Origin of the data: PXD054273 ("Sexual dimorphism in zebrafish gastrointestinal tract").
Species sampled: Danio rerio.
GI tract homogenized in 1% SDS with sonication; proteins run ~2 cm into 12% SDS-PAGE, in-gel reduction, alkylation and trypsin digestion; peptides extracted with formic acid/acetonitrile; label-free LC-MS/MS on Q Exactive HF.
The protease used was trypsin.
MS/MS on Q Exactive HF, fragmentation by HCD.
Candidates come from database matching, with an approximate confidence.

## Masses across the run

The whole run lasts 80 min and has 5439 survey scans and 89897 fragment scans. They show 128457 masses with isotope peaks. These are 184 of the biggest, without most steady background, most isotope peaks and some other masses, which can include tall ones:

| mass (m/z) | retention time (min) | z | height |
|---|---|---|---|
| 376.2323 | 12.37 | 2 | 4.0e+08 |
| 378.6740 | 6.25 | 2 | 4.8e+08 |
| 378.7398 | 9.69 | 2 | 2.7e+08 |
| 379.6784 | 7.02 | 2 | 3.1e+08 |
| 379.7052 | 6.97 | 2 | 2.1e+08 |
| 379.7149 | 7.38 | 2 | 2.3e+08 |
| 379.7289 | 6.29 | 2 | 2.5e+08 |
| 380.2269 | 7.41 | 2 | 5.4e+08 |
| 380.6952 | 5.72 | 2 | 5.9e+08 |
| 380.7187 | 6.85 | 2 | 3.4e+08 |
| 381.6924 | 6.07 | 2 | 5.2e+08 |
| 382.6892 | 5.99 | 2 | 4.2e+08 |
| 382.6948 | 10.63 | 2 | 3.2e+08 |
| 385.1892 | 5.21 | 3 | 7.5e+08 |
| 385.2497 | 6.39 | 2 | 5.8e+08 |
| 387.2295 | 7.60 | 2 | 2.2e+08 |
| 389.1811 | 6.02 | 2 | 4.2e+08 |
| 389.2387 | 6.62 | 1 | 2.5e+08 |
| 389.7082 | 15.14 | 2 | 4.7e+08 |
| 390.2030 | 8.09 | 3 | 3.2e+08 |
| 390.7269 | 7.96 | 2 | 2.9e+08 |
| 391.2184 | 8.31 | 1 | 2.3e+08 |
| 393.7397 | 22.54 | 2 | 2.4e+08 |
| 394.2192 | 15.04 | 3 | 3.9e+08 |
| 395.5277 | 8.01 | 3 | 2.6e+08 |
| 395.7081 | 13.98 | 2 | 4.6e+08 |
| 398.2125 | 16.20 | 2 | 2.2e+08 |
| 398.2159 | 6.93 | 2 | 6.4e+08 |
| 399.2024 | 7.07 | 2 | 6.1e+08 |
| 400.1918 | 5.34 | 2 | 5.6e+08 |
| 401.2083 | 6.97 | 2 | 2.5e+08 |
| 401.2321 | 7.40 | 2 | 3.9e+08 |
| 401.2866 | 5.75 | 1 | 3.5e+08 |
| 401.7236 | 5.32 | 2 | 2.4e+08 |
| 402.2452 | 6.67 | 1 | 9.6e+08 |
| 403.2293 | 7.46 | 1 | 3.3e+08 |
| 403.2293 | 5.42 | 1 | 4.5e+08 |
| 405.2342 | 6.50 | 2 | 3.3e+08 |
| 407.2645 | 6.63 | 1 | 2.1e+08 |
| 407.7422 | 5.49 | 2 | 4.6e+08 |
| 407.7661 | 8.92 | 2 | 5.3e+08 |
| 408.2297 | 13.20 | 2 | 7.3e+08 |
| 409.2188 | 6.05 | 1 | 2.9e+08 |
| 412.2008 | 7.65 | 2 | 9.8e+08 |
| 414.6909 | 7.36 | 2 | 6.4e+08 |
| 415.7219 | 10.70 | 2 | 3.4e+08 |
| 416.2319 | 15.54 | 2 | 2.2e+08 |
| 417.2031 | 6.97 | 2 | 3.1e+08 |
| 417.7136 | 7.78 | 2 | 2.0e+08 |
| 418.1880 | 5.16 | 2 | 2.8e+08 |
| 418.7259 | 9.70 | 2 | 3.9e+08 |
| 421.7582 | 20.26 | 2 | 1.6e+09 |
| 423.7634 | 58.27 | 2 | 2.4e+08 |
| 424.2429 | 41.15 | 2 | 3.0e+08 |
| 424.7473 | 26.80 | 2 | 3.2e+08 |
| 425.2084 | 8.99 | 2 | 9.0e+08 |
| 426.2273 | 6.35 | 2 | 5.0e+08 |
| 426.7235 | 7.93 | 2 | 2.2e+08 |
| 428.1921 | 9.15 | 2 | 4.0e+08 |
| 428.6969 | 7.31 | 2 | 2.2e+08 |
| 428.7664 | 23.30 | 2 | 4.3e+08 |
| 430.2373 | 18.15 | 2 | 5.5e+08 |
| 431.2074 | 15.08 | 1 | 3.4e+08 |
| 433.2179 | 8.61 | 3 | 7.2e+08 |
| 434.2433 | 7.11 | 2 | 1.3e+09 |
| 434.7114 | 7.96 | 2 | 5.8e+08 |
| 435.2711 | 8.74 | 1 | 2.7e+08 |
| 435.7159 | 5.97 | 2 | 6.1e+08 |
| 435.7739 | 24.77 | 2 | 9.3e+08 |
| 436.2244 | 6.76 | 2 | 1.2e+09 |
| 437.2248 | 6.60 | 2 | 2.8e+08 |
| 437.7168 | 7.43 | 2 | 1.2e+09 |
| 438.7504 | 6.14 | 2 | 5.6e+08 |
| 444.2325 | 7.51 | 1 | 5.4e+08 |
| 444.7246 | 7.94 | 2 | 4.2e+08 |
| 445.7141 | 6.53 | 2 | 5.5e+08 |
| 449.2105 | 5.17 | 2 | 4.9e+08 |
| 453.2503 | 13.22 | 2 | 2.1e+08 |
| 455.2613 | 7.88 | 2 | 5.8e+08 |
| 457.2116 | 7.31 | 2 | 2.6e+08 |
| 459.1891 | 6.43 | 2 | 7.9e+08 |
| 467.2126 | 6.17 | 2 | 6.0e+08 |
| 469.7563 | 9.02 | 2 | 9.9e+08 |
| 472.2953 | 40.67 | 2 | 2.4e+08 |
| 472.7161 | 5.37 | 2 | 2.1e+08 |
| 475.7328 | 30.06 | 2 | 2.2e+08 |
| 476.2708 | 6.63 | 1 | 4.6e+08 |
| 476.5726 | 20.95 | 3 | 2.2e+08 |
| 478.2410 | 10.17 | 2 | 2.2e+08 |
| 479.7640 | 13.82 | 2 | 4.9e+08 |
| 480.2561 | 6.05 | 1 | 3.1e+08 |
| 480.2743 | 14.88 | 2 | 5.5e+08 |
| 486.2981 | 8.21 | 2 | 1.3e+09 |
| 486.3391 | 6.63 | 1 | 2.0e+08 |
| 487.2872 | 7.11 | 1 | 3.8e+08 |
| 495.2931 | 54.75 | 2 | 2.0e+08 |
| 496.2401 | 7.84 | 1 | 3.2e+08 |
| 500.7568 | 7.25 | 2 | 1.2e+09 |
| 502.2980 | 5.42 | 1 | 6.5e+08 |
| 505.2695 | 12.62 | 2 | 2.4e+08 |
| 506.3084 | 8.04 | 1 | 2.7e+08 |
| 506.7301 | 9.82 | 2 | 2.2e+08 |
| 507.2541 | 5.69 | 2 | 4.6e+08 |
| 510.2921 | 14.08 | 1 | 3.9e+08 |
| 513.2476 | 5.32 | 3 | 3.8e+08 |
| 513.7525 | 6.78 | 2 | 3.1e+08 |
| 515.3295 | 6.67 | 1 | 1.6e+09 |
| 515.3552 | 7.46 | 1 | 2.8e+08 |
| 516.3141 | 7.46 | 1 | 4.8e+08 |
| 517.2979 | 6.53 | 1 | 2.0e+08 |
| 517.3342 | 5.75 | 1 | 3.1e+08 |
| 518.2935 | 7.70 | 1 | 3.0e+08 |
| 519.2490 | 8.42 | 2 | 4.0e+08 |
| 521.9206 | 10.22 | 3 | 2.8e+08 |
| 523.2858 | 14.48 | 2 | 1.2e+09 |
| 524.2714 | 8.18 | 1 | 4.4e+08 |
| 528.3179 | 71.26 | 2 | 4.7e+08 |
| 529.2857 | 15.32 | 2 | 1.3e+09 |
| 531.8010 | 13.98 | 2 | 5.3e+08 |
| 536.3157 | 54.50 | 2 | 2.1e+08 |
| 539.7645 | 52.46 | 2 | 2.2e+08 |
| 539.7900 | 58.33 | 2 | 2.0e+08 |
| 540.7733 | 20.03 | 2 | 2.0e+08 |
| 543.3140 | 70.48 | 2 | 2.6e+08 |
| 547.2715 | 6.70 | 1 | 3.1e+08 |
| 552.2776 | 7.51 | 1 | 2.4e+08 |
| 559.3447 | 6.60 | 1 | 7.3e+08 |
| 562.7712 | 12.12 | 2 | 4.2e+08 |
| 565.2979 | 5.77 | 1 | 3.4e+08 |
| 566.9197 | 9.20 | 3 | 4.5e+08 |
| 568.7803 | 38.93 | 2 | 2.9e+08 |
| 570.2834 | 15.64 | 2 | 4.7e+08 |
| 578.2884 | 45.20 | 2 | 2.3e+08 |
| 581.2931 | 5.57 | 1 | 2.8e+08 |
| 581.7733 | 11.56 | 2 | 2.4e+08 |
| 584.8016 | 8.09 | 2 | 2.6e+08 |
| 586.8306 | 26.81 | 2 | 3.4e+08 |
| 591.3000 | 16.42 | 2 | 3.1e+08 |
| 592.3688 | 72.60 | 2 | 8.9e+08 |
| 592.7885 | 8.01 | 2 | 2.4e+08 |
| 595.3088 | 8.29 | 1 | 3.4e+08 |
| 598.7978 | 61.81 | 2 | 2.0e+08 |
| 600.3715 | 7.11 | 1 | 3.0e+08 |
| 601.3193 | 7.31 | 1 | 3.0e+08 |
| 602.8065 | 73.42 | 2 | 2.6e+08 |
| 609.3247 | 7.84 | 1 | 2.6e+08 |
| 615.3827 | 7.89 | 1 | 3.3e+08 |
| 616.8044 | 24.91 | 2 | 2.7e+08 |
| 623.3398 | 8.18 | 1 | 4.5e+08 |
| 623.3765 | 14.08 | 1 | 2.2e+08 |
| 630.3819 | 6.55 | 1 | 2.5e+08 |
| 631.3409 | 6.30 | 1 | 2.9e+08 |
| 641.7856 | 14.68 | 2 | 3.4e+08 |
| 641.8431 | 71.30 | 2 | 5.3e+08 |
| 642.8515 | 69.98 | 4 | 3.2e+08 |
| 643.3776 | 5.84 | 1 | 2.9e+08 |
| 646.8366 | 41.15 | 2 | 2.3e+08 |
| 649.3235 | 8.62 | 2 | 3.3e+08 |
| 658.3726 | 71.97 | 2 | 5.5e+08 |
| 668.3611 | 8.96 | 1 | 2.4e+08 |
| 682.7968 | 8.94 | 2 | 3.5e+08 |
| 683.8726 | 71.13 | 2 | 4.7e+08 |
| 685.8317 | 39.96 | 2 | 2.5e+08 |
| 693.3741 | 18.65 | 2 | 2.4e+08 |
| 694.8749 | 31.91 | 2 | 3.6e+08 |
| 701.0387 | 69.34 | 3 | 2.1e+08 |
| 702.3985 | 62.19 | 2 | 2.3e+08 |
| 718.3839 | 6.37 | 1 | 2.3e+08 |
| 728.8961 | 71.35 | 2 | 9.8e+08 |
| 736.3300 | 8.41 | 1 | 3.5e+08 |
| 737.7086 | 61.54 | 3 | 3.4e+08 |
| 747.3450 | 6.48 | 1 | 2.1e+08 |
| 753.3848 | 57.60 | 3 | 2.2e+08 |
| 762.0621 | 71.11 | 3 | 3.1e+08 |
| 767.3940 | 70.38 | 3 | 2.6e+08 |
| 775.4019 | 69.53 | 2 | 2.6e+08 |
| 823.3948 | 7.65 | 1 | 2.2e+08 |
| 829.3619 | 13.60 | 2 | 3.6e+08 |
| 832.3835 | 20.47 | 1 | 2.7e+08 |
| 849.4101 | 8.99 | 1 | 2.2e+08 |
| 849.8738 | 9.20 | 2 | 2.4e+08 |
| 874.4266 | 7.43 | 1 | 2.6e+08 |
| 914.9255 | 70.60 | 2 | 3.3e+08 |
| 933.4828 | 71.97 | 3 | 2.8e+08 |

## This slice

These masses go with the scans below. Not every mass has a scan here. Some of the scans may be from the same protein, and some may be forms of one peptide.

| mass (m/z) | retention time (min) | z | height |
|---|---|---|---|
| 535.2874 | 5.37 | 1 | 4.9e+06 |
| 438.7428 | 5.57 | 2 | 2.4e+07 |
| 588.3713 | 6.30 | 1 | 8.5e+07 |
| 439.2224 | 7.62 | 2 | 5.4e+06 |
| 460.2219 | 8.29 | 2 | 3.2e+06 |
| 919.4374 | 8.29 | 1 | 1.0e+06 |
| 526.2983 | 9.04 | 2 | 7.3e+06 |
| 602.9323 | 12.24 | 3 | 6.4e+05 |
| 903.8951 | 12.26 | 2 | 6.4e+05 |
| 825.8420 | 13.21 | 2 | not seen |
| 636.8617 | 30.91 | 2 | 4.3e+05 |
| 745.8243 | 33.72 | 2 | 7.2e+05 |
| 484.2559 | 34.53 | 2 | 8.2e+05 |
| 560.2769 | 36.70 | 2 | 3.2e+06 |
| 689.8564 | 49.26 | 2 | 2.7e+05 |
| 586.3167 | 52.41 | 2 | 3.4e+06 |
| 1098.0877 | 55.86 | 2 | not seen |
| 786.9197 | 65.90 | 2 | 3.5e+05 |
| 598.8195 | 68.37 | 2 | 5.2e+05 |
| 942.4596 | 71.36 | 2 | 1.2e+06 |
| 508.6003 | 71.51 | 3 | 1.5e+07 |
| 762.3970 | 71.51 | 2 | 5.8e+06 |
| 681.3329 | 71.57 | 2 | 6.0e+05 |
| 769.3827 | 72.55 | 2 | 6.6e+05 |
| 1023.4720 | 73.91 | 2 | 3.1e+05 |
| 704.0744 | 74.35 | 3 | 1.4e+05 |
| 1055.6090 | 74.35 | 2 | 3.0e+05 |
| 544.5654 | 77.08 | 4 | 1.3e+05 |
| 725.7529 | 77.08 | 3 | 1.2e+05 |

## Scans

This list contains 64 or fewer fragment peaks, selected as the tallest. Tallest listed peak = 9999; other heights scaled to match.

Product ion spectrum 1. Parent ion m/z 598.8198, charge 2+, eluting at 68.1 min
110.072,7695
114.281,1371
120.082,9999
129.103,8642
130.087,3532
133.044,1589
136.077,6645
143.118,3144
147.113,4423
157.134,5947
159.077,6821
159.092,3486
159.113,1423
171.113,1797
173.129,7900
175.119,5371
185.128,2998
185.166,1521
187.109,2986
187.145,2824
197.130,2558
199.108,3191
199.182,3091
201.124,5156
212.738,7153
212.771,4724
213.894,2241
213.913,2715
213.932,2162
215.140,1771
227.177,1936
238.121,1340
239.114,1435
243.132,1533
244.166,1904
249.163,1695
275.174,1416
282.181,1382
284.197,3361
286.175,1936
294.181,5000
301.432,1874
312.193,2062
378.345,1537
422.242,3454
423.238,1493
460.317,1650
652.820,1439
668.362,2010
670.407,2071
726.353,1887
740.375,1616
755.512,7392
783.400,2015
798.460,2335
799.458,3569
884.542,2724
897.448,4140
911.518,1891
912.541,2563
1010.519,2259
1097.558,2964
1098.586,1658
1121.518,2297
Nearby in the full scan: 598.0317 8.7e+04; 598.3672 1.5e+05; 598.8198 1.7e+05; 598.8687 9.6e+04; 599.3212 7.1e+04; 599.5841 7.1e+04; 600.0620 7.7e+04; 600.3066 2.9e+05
Fragment assignments: F immonium at 120.082, y1-H2O at 129.103, y1 at 147.113, y7 at 897.448, y1-NH3 at 130.087, y3 at 422.242, b2 at 187.109, y9 at 1097.558, y8 at 1010.519, y6 at 783.400, a2 at 159.113, y2 at 275.174, b3-H2O at 282.181
Proposed peptide: VSLNDFVFQK
Assignment confidence: 0.99
From: Protein kinase C delta type (prkcdb, A0A8M9QDJ7)

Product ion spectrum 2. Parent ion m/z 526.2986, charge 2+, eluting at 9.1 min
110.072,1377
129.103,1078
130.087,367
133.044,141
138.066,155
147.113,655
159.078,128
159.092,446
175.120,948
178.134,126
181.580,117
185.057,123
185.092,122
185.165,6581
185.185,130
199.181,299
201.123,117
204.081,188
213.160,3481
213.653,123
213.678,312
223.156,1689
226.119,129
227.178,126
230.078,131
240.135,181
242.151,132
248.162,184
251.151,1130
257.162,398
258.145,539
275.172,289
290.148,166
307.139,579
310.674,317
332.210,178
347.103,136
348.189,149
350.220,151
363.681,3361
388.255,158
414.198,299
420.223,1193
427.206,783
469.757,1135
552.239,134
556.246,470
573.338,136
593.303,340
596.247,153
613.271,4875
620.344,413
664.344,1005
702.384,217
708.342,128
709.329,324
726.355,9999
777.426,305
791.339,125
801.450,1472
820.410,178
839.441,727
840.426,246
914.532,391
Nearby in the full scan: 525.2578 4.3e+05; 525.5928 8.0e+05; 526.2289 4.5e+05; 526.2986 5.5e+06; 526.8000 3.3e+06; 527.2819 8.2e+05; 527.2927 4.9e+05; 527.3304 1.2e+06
Fragment assignments: a2 at 223.156, y7 at 801.450, H immonium at 110.072, b2 at 251.151, y1-H2O at 129.103, b6 at 664.344, y1 at 147.113, y2-NH3 at 258.145, y2-H2O at 257.162, y8 at 914.532, y1-NH3 at 130.087, b5 at 593.303, b7 at 777.426, int VENA at 414.198, y2 at 275.172, y6 at 702.384, b4(2+) at 240.135, b3-H2O at 332.210, y3 at 388.255, b3 at 350.220, y5 at 573.338
Proposed peptide: HIVENAIQK
Assignment confidence: 0.99
From: Importin-5 (kpnb3, B8JHR9)

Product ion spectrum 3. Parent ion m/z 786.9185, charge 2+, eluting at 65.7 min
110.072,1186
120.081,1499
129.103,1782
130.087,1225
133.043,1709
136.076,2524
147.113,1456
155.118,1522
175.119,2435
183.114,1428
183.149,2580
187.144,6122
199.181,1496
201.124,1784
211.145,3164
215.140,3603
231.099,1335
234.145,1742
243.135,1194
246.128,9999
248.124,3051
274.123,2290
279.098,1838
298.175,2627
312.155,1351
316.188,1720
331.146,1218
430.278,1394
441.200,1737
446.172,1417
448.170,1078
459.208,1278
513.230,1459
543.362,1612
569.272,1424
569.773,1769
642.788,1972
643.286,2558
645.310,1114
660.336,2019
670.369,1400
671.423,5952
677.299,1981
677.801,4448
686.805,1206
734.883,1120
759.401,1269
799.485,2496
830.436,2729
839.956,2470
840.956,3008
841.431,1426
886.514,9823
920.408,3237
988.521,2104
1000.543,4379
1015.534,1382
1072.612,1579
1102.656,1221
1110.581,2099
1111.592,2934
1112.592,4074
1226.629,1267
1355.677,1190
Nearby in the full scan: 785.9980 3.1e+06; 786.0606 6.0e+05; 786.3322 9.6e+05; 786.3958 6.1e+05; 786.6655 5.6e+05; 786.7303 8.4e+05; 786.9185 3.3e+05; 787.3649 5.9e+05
Fragment assignments: y10 at 1000.543, y8 at 830.436, y6 at 660.336, a2 at 201.124, y1-H2O at 129.103, b4-H2O at 441.200, y1 at 147.113, b3-H2O at 312.155, b4 at 459.208, y7 at 759.401, y1-NH3 at 130.087
Proposed peptide: DLTEIGIAVGNNDIK as its M+1 isotope
Assignment confidence: 0.90
From: Kinesin-like protein (kif5ba, A0A8M2BJ79)

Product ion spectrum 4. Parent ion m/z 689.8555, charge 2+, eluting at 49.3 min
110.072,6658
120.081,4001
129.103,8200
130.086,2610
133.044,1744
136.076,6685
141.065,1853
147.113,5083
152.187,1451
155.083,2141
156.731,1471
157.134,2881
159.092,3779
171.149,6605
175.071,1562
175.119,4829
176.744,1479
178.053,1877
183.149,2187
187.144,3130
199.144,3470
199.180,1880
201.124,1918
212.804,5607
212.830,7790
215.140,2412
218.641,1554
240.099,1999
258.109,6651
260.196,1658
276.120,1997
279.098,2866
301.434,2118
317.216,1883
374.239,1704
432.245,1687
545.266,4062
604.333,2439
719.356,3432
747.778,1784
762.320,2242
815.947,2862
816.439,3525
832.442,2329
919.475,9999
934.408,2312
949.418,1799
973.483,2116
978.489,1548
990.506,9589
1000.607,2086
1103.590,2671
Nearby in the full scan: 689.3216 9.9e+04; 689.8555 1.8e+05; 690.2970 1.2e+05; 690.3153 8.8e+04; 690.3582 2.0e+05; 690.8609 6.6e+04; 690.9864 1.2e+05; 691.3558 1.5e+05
Fragment assignments: y8 at 919.475, y9 at 990.506, y1-H2O at 129.103, b3-H2O at 258.109, y1 at 147.113, y6 at 719.356, y10 at 1103.590, y1-NH3 at 130.086, y5 at 604.333, y7 at 832.442, y9-NH3 at 973.483, b3 at 276.120, b2 at 175.071
Proposed peptide: SSTLASIDSELQK
Assignment confidence: 0.98
From: Kinesin-like protein (kif5ba, A0A8M2BJ79)

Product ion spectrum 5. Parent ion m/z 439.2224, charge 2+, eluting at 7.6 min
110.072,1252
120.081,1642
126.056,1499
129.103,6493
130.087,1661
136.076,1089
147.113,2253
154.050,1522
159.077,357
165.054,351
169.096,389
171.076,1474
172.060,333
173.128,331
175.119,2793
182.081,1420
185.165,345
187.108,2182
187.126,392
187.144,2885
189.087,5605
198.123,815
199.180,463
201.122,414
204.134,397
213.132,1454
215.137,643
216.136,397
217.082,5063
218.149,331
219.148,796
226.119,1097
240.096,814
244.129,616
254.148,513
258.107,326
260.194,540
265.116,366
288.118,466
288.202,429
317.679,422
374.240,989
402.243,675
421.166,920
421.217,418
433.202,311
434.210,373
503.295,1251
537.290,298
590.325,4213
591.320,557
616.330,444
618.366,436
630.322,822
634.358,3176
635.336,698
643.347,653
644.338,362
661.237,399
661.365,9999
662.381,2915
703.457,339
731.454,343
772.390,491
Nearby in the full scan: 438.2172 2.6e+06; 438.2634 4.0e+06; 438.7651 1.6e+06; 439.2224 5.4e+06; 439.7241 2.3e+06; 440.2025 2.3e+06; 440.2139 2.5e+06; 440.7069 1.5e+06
Fragment assignments: y6 at 661.365, a2 at 189.087, b2 at 217.082, y5 at 590.325, y1 at 175.119, y4 at 503.295, y3 at 402.243, y6-H2O at 643.347, y7-H2O at 772.390, b3 at 288.118, y2 at 288.202, y6-NH3 at 644.338
Proposed peptide: SEASTNIR
Assignment confidence: 0.95
From: Importin-5 (kpnb3, B8JHR9)

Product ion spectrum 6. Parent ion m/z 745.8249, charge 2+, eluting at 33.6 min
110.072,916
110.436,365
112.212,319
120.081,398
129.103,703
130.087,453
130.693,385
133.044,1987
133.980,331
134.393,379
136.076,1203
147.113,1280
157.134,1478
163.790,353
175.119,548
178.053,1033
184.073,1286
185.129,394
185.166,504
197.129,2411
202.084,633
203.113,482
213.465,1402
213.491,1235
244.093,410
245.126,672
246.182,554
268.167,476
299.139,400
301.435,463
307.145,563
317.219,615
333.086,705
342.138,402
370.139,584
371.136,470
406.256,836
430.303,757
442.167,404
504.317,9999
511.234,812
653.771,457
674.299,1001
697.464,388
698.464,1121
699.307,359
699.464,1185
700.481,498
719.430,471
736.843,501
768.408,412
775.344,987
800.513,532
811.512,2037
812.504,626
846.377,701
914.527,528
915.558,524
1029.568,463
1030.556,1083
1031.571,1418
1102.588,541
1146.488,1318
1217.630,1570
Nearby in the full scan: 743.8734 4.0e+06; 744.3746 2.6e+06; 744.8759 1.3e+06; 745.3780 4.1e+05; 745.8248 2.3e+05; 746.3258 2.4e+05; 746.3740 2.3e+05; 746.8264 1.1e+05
Fragment assignments: C(cam) immonium at 133.044, a2 at 157.134, y10 at 1146.488, y1 at 147.113, Y immonium at 136.076, y5 at 674.299, y6 at 775.344, y4 at 511.234, y1-H2O at 129.103, y7 at 846.377, y2 at 307.145, y11(2+) at 653.771, y1-NH3 at 130.087, F immonium at 120.081, b2 at 185.129
Proposed peptide: ALC[Carbamidomethyl]GDQATYGFC[Carbamidomethyl]K
Assignment confidence: 0.99
From: Alpha-2-HS-glycoprotein 1 precursor (ahsg1, A0A8M1PKY8)

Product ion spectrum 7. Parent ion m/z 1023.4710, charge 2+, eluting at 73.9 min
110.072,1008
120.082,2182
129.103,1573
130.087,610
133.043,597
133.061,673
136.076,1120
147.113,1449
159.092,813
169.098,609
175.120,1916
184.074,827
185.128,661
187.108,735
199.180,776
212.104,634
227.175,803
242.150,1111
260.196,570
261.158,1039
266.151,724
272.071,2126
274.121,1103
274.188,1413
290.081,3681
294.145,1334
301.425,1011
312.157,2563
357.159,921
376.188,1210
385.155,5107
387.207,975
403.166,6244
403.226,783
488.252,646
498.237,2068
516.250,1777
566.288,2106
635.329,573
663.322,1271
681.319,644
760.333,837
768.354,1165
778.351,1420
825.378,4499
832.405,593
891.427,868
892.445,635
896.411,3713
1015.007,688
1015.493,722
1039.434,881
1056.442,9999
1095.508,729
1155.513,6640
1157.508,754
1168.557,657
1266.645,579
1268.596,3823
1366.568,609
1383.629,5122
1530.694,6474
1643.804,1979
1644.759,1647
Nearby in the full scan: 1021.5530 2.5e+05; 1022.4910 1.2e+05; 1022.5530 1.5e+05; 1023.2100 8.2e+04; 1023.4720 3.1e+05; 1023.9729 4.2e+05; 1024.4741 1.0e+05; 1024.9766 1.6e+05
Fragment assignments: y9 at 1056.442, y10 at 1155.513, y13 at 1530.694, b3 at 403.166, y12 at 1383.629, b3-H2O at 385.155, y7 at 825.378, y11 at 1268.596, y8 at 896.411, b2 at 290.081, F immonium at 120.082, b2-H2O at 272.071, y4 at 566.288, b4-H2O at 498.237, y1 at 175.120, b4 at 516.250, b6 at 778.351, y2 at 274.188, b5 at 663.322, int LFD at 376.188, y6 at 768.354, Y immonium at 136.076, int C[Carbamidomethyl]L at 274.121, int LF at 261.158, int C[Carbamidomethyl]LL at 387.207, b7 at 891.427, b6-H2O at 760.333, int LL at 227.175, y3 at 403.226, int LL-CO at 199.180, a4 at 488.252, y5 at 681.319, C(cam) immonium at 133.043
Proposed peptide: EC[Carbamidomethyl]LLFDLVC[Carbamidomethyl]AGSDYEVR
Assignment confidence: 0.99
From: Heme-binding protein 2 (soul5, A0ACD6B660)

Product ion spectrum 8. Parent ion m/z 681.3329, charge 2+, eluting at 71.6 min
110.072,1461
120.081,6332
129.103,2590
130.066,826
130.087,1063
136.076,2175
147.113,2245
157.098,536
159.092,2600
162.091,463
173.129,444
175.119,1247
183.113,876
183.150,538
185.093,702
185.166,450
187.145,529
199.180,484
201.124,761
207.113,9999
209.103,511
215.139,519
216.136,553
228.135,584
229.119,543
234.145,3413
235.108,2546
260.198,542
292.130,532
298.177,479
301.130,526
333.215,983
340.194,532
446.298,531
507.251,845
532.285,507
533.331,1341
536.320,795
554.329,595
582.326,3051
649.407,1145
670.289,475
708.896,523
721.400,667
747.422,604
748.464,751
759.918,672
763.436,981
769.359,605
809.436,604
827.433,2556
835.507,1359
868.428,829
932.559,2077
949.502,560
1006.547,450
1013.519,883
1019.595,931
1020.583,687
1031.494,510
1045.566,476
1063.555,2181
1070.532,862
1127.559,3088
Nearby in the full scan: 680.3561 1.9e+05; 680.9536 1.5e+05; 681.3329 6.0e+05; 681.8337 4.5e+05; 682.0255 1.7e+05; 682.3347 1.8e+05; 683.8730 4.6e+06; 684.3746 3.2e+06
Fragment assignments: a2 at 207.113, F immonium at 120.081, y2 at 234.145, y10 at 1127.559, W immonium at 159.092, y1-H2O at 129.103, y7 at 827.433, b2 at 235.108, y1 at 147.113, y10-CH4SO at 1063.555, y5 at 533.331, y1-NH3 at 130.087, y3 at 333.215, y7-CH4SO at 763.436, y8 at 1013.519, int SL-H2O at 183.113, y9 at 1070.532, int SL at 201.124, y2-H2O at 216.136, b3 at 292.130, y4 at 446.298, int GGW at 301.130, int SL-CO at 173.129
Proposed peptide: SFGGWM[Oxidation]FSLVSK
Assignment confidence: 0.99
From: Heme-binding protein 2 (soul5, A0ACD6B660)

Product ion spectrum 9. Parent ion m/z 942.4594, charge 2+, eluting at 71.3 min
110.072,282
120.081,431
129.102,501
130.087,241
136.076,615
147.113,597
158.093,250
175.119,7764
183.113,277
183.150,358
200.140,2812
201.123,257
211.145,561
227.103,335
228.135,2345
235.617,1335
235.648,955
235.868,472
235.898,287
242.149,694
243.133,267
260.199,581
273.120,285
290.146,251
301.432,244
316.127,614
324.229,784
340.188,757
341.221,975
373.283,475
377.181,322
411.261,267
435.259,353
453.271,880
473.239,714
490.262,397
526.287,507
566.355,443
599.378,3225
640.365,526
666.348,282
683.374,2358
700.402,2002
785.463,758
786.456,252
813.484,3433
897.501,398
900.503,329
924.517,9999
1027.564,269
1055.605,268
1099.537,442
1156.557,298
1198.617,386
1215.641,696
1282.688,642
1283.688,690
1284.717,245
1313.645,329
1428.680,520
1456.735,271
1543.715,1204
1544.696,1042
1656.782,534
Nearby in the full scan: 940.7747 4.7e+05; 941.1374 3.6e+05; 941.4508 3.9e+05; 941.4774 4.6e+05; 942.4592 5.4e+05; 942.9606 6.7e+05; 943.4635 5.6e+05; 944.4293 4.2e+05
Fragment assignments: y5 at 599.378, a2 at 200.140, b2 at 228.135, y13 at 1543.715, b3 at 341.221, int PEIL at 453.271, y6 at 785.463, int PEI at 340.188, y1 at 147.113, y2 at 260.199, y14 at 1656.782, y12 at 1428.680, y1-H2O at 129.102, y3 at 373.283, y10 at 1198.617, y11 at 1313.645, y8 at 1027.564, y1-NH3 at 130.087
Proposed peptide: NLIDDDGNNQWPEILK
Assignment confidence: 0.99
From: Importin-5 (kpnb3, B8JHR9)

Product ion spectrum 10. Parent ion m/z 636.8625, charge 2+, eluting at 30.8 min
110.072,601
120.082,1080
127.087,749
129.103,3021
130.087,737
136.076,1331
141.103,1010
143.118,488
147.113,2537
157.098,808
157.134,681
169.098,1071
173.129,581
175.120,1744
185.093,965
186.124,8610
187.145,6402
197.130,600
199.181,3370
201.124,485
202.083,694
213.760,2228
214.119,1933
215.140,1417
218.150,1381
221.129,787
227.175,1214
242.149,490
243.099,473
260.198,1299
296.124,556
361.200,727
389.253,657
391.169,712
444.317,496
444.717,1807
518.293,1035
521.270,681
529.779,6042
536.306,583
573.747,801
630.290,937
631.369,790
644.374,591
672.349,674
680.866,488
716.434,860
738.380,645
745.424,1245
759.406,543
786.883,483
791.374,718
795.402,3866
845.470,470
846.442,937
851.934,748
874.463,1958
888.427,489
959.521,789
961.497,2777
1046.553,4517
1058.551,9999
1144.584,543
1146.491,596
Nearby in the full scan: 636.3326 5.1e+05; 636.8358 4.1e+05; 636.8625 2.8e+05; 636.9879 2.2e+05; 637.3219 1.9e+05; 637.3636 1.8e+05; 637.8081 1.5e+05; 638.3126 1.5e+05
Fragment assignments: y10 at 1046.553, a2 at 199.181, y1-H2O at 129.103, y1 at 147.113, y2 at 260.198, b2 at 227.175, y7 at 716.434, y9 at 959.521, y1-NH3 at 130.087, y4 at 444.317, y8 at 845.470
Proposed peptide: ILSNEGNTALLK
Assignment confidence: 0.99
From: Importin-5 (kpnb3, B8JHR9)

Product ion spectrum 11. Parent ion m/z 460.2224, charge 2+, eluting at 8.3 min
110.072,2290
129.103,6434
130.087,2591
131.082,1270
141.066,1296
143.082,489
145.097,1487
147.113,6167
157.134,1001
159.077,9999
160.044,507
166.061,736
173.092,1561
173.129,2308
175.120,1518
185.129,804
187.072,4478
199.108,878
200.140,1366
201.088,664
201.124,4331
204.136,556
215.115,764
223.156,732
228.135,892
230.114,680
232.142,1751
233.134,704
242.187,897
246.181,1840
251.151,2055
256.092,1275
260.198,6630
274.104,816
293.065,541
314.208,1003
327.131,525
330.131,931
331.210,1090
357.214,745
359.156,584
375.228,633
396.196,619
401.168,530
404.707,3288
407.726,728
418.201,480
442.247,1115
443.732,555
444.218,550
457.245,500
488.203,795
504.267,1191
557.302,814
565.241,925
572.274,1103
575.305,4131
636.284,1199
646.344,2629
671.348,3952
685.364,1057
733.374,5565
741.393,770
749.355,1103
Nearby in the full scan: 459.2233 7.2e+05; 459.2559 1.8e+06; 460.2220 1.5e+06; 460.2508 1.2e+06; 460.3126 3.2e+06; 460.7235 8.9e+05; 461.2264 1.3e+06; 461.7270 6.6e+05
Fragment assignments: a2 at 159.077, y1-H2O at 129.103, y1 at 147.113, y7 at 733.374, b2 at 187.072, y5 at 575.305, y6 at 646.344, y1-NH3 at 130.087, y2 at 246.181, b3-H2O at 256.092, y4 at 504.267, int AEE at 330.131, b3 at 274.104, y3-H2O at 357.214, int ASA at 230.114, y3 at 375.228, int SAAE at 359.156, int AAEE at 401.168, b4-H2O at 327.131
Proposed peptide: DASAAEEVK
Assignment confidence: 0.99
From: Importin-5 (kpnb3, B8JHR9)

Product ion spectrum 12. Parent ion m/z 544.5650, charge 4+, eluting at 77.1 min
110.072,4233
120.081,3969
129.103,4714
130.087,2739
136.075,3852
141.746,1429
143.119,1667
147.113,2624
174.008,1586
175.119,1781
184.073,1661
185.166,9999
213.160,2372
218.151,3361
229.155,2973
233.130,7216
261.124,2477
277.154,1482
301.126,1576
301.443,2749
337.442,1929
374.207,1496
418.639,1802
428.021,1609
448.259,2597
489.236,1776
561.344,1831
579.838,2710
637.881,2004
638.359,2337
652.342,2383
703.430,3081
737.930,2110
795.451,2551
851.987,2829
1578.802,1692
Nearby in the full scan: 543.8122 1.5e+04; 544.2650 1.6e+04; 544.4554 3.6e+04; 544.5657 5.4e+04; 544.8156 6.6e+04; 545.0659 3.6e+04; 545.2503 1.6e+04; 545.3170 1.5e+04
Fragment assignments: a2 at 185.166, int PY-CO at 233.130, y1-H2O at 129.103, H immonium at 110.072, Y immonium at 136.075, y2 at 218.151, y15(2+) at 851.987, y1-NH3 at 130.087, y1 at 147.113, y4 at 448.259, y14(2+) at 795.451, int PY at 261.124, b2 at 213.160, y13(2+) at 737.930, y5 at 561.344, int PYLD at 489.236, int PYL at 374.207, int YL at 277.154
Proposed peptide: LVPYLDSLVQHLHVIMVAK
Assignment confidence: 0.99
From: Importin-5 (kpnb3, B8JHR9)

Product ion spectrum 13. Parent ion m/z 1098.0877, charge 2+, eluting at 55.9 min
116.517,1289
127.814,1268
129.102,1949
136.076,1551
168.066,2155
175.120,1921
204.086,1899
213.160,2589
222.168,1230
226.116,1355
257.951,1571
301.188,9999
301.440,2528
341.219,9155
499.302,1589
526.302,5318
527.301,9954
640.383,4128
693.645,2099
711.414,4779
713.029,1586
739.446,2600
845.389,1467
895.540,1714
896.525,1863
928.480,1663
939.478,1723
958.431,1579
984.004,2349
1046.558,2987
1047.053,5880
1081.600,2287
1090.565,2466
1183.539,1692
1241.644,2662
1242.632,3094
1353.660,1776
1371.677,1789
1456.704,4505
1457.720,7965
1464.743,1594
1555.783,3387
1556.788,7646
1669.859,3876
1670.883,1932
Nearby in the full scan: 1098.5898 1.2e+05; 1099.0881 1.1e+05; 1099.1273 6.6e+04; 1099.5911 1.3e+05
Fragment assignments: y3 at 301.188, b4 at 527.301, b3 at 341.219, y5 at 526.302, y7 at 711.414, y14 at 1456.704, b5 at 640.383, b15 at 1669.859, y15 at 1555.783, y12 at 1241.644, b6 at 739.446, b2 at 213.160, y11 at 1081.600, y1-H2O at 129.102, b12 at 1371.677, b12-H2O at 1353.660, b17-NH3(2+) at 939.478, y9 at 895.540, a4 at 499.302
Proposed peptide: LVQWIVSQC[Carbamidomethyl]GEAIGKPQPGK
Assignment confidence: 0.99
From: Transgelin (tagln2, Q6TGT5)

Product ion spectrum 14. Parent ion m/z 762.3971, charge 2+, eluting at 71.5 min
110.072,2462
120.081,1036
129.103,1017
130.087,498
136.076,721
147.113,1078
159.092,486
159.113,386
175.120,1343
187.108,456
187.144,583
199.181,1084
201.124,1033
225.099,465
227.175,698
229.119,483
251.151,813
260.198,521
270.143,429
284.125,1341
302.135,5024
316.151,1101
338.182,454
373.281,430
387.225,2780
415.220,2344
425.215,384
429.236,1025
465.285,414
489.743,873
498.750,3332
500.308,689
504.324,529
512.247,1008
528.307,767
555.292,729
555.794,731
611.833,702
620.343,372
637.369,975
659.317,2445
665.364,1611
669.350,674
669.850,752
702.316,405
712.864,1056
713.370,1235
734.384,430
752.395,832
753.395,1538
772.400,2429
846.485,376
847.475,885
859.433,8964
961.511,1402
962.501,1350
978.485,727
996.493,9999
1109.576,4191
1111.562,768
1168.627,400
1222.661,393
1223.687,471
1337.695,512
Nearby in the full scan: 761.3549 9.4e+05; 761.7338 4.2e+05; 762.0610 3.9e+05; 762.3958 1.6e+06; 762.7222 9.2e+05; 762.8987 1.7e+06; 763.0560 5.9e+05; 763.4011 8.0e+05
Fragment assignments: y8 at 996.493, y7 at 859.433, b3 at 302.135, y9 at 1109.576, y8(2+) at 498.750, a4 at 387.225, H immonium at 110.072, y5 at 659.317, y6 at 772.400, b4 at 415.220, b6 at 665.364, precursor-H2O(2+) at 753.395, y1 at 175.120, b3-H2O at 284.125, y12(2+) isotope at 713.370, int SDI at 316.151, int IL-CO at 199.181, y12(2+) at 712.864, F immonium at 120.081, int SI at 201.124, int SDIL at 429.236, y4 at 512.247, a6 at 637.369, b8-H2O at 847.475, y8-H2O(2+) at 489.743, b7 at 752.395, int LH at 251.151, b5 at 528.307, y11(2+) isotope at 669.850, y9(2+) isotope at 555.794, y9(2+) at 555.292, y8-H2O at 978.485, Y immonium at 136.076, y10(2+) at 611.833, int IL at 227.175, a5 at 500.308, y11(2+) at 669.350, y11 at 1337.695, int DI at 229.119, int HS at 225.099, b2 at 187.108, y2 at 338.182, b7-H2O at 734.384, y10 at 1222.661, a2 at 159.113, y3 at 425.215
Proposed peptide: VSDILHSIFSSYR
Assignment confidence: 0.99
From: Importin-5 (kpnb3, B8JHR9)

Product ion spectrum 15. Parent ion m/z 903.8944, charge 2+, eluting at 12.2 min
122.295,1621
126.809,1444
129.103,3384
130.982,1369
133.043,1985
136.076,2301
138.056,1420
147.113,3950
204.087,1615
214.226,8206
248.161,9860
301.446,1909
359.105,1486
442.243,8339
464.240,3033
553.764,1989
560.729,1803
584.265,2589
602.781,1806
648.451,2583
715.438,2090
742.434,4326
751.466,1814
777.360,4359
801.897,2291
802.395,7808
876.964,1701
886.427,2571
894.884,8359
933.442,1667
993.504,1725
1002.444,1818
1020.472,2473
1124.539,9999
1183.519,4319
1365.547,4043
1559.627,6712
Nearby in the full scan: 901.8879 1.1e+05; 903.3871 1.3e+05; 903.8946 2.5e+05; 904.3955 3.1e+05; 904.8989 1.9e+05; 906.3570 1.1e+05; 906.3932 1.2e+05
Fragment assignments: y2 at 248.161, precursor-H2O(2+) at 894.884, b4 at 442.243, b14 at 1559.627, b11 at 1183.519, y12 at 1365.547, y1 at 147.113, y1-H2O at 129.103, y4 at 464.240, b10 at 1020.472, Y immonium at 136.076, C(cam) immonium at 133.043, b10-H2O at 1002.444, b9 at 933.442
Proposed peptide: RIGDSTSESSYC[Carbamidomethyl]SETK
Assignment confidence: 0.90
From: Heme-binding protein 2 (soul5, A0ACD6B660)

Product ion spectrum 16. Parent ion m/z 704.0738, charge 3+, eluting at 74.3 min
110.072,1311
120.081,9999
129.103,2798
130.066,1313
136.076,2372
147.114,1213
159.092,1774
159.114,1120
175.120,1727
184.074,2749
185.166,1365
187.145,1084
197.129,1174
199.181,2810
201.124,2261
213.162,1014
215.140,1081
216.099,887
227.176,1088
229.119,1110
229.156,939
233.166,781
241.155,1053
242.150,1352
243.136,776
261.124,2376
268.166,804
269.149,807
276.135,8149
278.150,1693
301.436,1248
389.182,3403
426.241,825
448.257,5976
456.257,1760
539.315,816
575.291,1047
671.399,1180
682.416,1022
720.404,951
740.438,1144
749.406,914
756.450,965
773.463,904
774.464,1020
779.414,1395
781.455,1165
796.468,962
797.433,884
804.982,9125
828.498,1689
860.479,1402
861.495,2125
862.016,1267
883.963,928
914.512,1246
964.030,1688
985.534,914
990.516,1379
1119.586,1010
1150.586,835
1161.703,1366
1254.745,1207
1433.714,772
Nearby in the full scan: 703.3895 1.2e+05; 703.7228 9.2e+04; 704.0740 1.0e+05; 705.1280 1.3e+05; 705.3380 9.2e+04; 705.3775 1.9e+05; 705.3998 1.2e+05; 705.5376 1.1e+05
Fragment assignments: F immonium at 120.081, y16(2+) at 804.982, y4 at 448.257, b3 at 389.182, y1-H2O at 129.103, b2 at 261.124, y8 at 828.498, y1 at 147.114, y12 at 1254.745, y13(2+) at 671.399, y15(2+) at 756.450, y16-NH3(2+) at 796.468, int PGLSAL at 539.315, int IPG at 268.166
Proposed peptide: [Acetyl]-AFQIPGLSALNKPGLIPGFK
Assignment confidence: 0.90
From: Uncharacterized protein LOC541492 (zgc:110843, Q58EB0)

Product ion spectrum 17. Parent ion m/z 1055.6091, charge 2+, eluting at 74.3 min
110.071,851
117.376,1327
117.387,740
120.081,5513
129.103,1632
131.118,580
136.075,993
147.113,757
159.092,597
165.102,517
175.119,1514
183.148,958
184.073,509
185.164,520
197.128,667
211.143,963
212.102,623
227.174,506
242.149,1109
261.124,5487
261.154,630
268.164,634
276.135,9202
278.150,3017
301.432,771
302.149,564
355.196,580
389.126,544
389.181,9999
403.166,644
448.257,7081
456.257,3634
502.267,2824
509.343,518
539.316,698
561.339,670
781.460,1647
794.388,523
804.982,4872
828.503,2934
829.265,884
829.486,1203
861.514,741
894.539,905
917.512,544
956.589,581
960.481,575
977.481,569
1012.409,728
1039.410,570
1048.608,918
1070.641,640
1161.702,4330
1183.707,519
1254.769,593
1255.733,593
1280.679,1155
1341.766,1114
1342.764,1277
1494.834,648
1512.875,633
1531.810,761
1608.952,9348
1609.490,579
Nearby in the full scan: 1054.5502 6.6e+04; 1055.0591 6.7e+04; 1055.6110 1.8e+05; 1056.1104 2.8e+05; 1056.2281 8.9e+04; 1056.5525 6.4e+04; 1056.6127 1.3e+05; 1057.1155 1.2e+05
Same neutral mass as scan 16, in a different charge state and at about the same time. Recurring here: scan 16's b2, b3, y1, y4, y8, y12 and y16(2+).
Fragment assignments: b3 at 389.181, y16 at 1608.952, int FQ at 276.135, y4 at 448.257, F immonium at 120.081, b2 at 261.124, y16(2+) at 804.982, y8 at 828.503, b4 at 502.267, y1-H2O at 129.103, int QI at 242.149, int IP at 211.143, int IP-CO at 183.148, y1 at 147.113, y17(2+) at 861.514, int PGLSAL at 539.316, y5 at 561.339, y10 at 1070.641, int IPG at 268.164, y12 at 1254.769, y9 at 956.589, int PGLS at 355.196, int PGF at 302.149, y11 at 1183.707, int LI at 227.174
Proposed peptide: [Acetyl]-AFQIPGLSALNKPGLIPGFK
Assignment confidence: 0.99
From: Uncharacterized protein LOC541492 (zgc:110843, Q58EB0)

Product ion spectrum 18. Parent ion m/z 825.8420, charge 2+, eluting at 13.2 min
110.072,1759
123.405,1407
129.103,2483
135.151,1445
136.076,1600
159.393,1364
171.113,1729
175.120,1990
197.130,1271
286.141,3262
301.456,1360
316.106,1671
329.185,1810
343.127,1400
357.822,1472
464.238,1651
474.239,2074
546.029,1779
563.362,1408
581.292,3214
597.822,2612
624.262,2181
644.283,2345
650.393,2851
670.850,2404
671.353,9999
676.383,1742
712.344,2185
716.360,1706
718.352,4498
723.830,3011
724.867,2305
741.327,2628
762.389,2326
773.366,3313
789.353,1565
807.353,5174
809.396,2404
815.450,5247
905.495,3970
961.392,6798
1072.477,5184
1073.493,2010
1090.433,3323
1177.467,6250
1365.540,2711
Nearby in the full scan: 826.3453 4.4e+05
Relative to scan 15, this peptide measures about 156.10 Da lighter. The peaks in common include that scan's y4 and y12. Shifted by that mass: scan 15's b4 to 286.141 (b3 here).
Fragment assignments: y8 at 961.392, y10 at 1177.467, y9 at 1090.433, b3 at 286.141, y12 at 1365.540, y1-H2O at 129.103, y5 at 624.262, b2 at 171.113, y4 at 464.238, Y immonium at 136.076
Proposed peptide: IGDSTSESSYC[Carbamidomethyl]SETK
Assignment confidence: 0.99
From: Heme-binding protein 2 (soul5, A0ACD6B660)

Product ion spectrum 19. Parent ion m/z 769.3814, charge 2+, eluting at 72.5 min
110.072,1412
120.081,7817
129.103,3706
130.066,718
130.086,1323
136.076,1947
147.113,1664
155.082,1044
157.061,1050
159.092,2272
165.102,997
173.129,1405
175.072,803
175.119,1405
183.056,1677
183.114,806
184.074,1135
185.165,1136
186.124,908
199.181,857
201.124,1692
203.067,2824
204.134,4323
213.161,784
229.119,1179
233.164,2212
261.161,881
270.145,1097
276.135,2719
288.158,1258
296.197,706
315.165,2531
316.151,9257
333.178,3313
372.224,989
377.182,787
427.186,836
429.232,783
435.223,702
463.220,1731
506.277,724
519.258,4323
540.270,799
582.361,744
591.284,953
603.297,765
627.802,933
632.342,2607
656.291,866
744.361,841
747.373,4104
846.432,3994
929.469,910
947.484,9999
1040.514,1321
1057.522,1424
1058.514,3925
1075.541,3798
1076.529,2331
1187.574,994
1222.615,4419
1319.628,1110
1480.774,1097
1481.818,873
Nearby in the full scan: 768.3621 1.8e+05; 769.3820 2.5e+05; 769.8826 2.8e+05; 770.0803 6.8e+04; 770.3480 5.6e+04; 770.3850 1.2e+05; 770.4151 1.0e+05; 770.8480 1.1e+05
Fragment assignments: y8 at 947.484, b3 at 316.151, F immonium at 120.081, y10 at 1222.615, y2 at 204.134, y4 at 519.258, y6 at 747.373, y7 at 846.432, y9-NH3 at 1058.514, y9 at 1075.541, y1-H2O at 129.103, y3 at 333.178, b2 at 203.067, int FQ at 276.135, y5 at 632.342, y3-H2O at 315.165, W immonium at 159.092, int IF-CO at 233.164, b4 at 463.220, int TV at 201.124, y1 at 147.113, int TV-CO at 173.129, y1-NH3 at 130.086, a3 at 288.158, int DI at 229.119, b10-H2O at 1187.574, b5 at 591.284, y8-H2O at 929.469, y2-H2O at 186.124, int IF at 261.161, int TV-H2O at 183.114, a2 at 175.072, int FQT at 377.182, y10-NH3(2+) at 603.297, a4 at 435.223
Proposed peptide: SDIFQTVDLWEGK
Assignment confidence: 0.99
From: Transgelin (tagln2, Q6TGT5)

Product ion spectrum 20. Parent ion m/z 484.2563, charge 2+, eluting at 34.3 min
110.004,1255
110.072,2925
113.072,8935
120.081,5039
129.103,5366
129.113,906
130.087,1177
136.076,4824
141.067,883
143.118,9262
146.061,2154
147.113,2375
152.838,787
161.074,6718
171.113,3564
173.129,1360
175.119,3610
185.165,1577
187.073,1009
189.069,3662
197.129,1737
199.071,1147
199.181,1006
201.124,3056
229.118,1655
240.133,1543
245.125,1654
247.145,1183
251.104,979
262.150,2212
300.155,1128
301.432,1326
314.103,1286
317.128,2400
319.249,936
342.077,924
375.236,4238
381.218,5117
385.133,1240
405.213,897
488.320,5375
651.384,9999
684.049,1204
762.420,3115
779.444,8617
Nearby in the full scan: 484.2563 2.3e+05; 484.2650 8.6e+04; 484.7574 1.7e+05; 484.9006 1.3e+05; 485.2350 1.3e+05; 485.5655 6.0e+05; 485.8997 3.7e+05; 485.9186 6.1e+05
Fragment assignments: y5 at 651.384, y6 at 779.444, a2 at 161.074, y4 at 488.320, y6-H2O(2+) at 381.218, Y immonium at 136.076, y3 at 375.236, b2 at 189.069, y1 at 175.119, y6-NH3 at 762.420, int IS at 201.124, b3 at 317.128, y2 at 262.150, y2-NH3 at 245.125, int IS-CO at 173.129, R immonium at 129.113, int QYL at 405.213
Proposed peptide: GMQYLISR
Assignment confidence: 0.99
From: Complement C5 (c5, E7FCV2)

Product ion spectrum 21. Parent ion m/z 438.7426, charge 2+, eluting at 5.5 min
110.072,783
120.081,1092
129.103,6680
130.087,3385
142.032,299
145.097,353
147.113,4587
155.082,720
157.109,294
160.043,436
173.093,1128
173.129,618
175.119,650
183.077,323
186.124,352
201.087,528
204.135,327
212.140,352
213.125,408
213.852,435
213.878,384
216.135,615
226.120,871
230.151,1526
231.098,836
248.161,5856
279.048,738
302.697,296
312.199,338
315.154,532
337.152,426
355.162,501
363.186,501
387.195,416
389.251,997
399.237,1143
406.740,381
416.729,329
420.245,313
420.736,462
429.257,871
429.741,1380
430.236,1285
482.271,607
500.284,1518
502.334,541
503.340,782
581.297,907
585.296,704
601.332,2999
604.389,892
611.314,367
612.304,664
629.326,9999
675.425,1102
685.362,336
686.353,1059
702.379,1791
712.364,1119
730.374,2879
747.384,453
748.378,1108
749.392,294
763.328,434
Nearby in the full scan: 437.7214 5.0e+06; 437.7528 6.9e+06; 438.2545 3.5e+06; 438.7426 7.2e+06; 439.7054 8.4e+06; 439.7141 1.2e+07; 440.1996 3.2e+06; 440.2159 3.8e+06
Fragment assignments: b5 at 629.326, y1-H2O at 129.103, y2 at 248.161, y1 at 147.113, y1-NH3 at 130.087, a5 at 601.332, b6 at 730.374, a6 at 702.379, y2-H2O at 230.151, b4 at 500.284, precursor-H2O(2+) at 429.741, b3 at 399.237, b6-H2O at 712.364, int ET at 231.098, b5-NH3 at 612.304, b4-H2O at 482.271, b5-H2O at 611.314
Proposed peptide: RLETETK
Assignment confidence: 0.95
From: Alpha-2-HS-glycoprotein 1 precursor (ahsg1, A0A8M1PKY8)

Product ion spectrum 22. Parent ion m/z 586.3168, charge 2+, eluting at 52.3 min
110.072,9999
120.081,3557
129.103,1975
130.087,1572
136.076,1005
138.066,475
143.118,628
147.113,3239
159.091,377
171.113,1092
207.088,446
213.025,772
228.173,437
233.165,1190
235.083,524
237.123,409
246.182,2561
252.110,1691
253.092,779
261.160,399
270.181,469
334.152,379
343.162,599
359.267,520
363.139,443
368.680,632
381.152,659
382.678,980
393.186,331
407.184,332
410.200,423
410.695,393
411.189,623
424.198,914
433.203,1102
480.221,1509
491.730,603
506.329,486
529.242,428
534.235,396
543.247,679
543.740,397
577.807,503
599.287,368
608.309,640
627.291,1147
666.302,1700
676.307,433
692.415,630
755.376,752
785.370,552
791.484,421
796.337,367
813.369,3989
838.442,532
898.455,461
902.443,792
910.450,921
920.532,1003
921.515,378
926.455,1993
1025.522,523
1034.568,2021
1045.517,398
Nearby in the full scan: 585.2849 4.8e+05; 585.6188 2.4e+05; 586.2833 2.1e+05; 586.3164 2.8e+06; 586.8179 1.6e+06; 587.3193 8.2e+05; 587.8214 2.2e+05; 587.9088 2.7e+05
Fragment assignments: H immonium at 110.072, b6 at 813.369, F immonium at 120.081, y1 at 147.113, y2 at 246.182, y8 at 1034.568, b7 at 926.455, y1-H2O at 129.103, b5 at 666.302, b2 at 252.110, y1-NH3 at 130.087, b4 at 480.221, int FI-CO at 233.165, y7 at 920.532, b3 at 381.152, y5 at 692.415, int NEV at 343.162, a6 at 785.370, b2-NH3 at 235.083, b8 at 1025.522, y3 at 359.267, precursor-NH3(2+) at 577.807, a7 at 898.455, b3-H2O at 363.139, y2-H2O at 228.173, int NEVW at 529.242, y6 at 791.484, int FI at 261.160, W immonium at 159.091, b6-NH3 at 796.337, b6(2+) at 407.184
Proposed peptide: HNEVWFIVK
Assignment confidence: 0.99
From: Heme-binding protein 2 (soul5, A0ACD6B660)

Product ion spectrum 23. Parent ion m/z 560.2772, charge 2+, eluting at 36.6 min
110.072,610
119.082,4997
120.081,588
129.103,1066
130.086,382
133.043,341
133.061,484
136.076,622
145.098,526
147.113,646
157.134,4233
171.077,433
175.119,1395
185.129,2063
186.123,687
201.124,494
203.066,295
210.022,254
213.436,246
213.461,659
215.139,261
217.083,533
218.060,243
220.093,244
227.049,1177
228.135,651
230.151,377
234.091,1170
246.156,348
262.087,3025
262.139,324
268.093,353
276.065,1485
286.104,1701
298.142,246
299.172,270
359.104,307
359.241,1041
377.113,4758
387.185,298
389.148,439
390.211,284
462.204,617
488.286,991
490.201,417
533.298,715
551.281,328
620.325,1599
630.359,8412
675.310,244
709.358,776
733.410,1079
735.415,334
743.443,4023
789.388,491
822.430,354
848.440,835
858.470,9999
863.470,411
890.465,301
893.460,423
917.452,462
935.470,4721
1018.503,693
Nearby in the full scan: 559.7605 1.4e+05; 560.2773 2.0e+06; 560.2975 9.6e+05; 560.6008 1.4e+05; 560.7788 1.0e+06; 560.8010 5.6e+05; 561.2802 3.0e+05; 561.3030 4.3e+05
Fragment assignments: y8 at 858.470, y6 at 630.359, b3 at 377.113, int IA-CO at 157.134, y7 at 743.443, b2 at 262.087, int IA at 185.129, int C[Carbamidomethyl]D at 276.065, y1 at 175.119, a2 at 234.091, y3 at 359.241, y4 at 488.286, y9 at 1018.503, a4 at 462.204, int C[Carbamidomethyl]DI at 389.148, b4 at 490.201, y2 at 246.156, C(cam) immonium at 133.043, b3-H2O at 359.104
Proposed peptide: TC[Carbamidomethyl]DIAAELAR
Assignment confidence: 0.99
From: Importin-5 (kpnb3, B8JHR9)

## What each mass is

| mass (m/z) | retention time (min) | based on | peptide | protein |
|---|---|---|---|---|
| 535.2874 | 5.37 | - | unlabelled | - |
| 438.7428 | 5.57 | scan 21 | RLETETK | ahsg1 |
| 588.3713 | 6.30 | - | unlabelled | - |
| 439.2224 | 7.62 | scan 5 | SEASTNIR | kpnb3 |
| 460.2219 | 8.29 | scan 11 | DASAAEEVK | kpnb3 |
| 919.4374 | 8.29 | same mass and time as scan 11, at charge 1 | DASAAEEVK | kpnb3 |
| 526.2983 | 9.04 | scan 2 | HIVENAIQK | kpnb3 |
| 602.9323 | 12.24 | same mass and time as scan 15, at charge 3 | RIGDSTSESSYC[Carbamidomethyl]SETK | soul5 |
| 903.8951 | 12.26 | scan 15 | RIGDSTSESSYC[Carbamidomethyl]SETK | soul5 |
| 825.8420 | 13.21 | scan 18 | IGDSTSESSYC[Carbamidomethyl]SETK | soul5 |
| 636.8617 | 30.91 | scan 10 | ILSNEGNTALLK | kpnb3 |
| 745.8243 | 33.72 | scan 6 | ALC[Carbamidomethyl]GDQATYGFC[Carbamidomethyl]K | ahsg1 |
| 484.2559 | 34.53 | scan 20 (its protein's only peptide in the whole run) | GMQYLISR | Complement C5 (E7FCV2) (rests on one peptide) |
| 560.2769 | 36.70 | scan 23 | TC[Carbamidomethyl]DIAAELAR | kpnb3 |
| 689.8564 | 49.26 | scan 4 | SSTLASIDSELQK | kif5ba |
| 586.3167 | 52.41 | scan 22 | HNEVWFIVK | soul5 |
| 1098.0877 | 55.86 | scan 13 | LVQWIVSQC[Carbamidomethyl]GEAIGKPQPGK | tagln2 |
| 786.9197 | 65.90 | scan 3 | DLTEIGIAVGNNDIK as its M+1 isotope | kif5ba |
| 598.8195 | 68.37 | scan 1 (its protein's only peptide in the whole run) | VSLNDFVFQK | prkcdb (rests on one peptide) |
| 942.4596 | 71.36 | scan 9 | NLIDDDGNNQWPEILK | kpnb3 |
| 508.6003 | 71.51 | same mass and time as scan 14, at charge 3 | VSDILHSIFSSYR | kpnb3 |
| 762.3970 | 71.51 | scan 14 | VSDILHSIFSSYR | kpnb3 |
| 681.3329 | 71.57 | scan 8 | SFGGWM[Oxidation]FSLVSK | soul5 |
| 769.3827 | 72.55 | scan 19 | SDIFQTVDLWEGK | tagln2 |
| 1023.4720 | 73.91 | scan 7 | EC[Carbamidomethyl]LLFDLVC[Carbamidomethyl]AGSDYEVR | soul5 |
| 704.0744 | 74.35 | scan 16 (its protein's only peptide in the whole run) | [Acetyl]-AFQIPGLSALNKPGLIPGFK | Uncharacterized protein LOC541492 (Q58EB0) (rests on one peptide) |
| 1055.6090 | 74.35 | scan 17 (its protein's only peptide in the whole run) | [Acetyl]-AFQIPGLSALNKPGLIPGFK | Uncharacterized protein LOC541492 (Q58EB0) (rests on one peptide) |
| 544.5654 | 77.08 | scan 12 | LVPYLDSLVQHLHVIMVAK | kpnb3 |
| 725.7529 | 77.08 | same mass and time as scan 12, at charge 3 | LVPYLDSLVQHLHVIMVAK | kpnb3 |

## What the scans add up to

- Scans 2, 5, 9, 10, 11, 12, 14 and 23: 8 peptides of Importin-5 (kpnb3, B8JHR9). These scans cover residues 47-55, 95-102, 105-130, 197-208, 474-492, 536-544 and 838-850 of its 1093 residues.
- Scans 3 and 4: 2 peptides of Kinesin-like protein (kif5ba, A0A8M2BJ79). These scans cover residues 532-544 and 566-580 of its 969 residues.
- Scans 6 and 21: 2 peptides of Alpha-2-HS-glycoprotein 1 precursor (ahsg1, A0A8M1PKY8). These scans cover residues 99-105 and 221-233 of its 455 residues.
- Scans 7, 8, 15, 18 and 22: 5 peptides of Heme-binding protein 2 (soul5, A0ACD6B660). These scans cover residues 19-51, 151-162 and 199-207 of its 216 residues.
- Scans 13 and 19: 2 peptides of Transgelin (tagln2, Q6TGT5). These scans cover residues 30-49 and 107-119 of its 201 residues.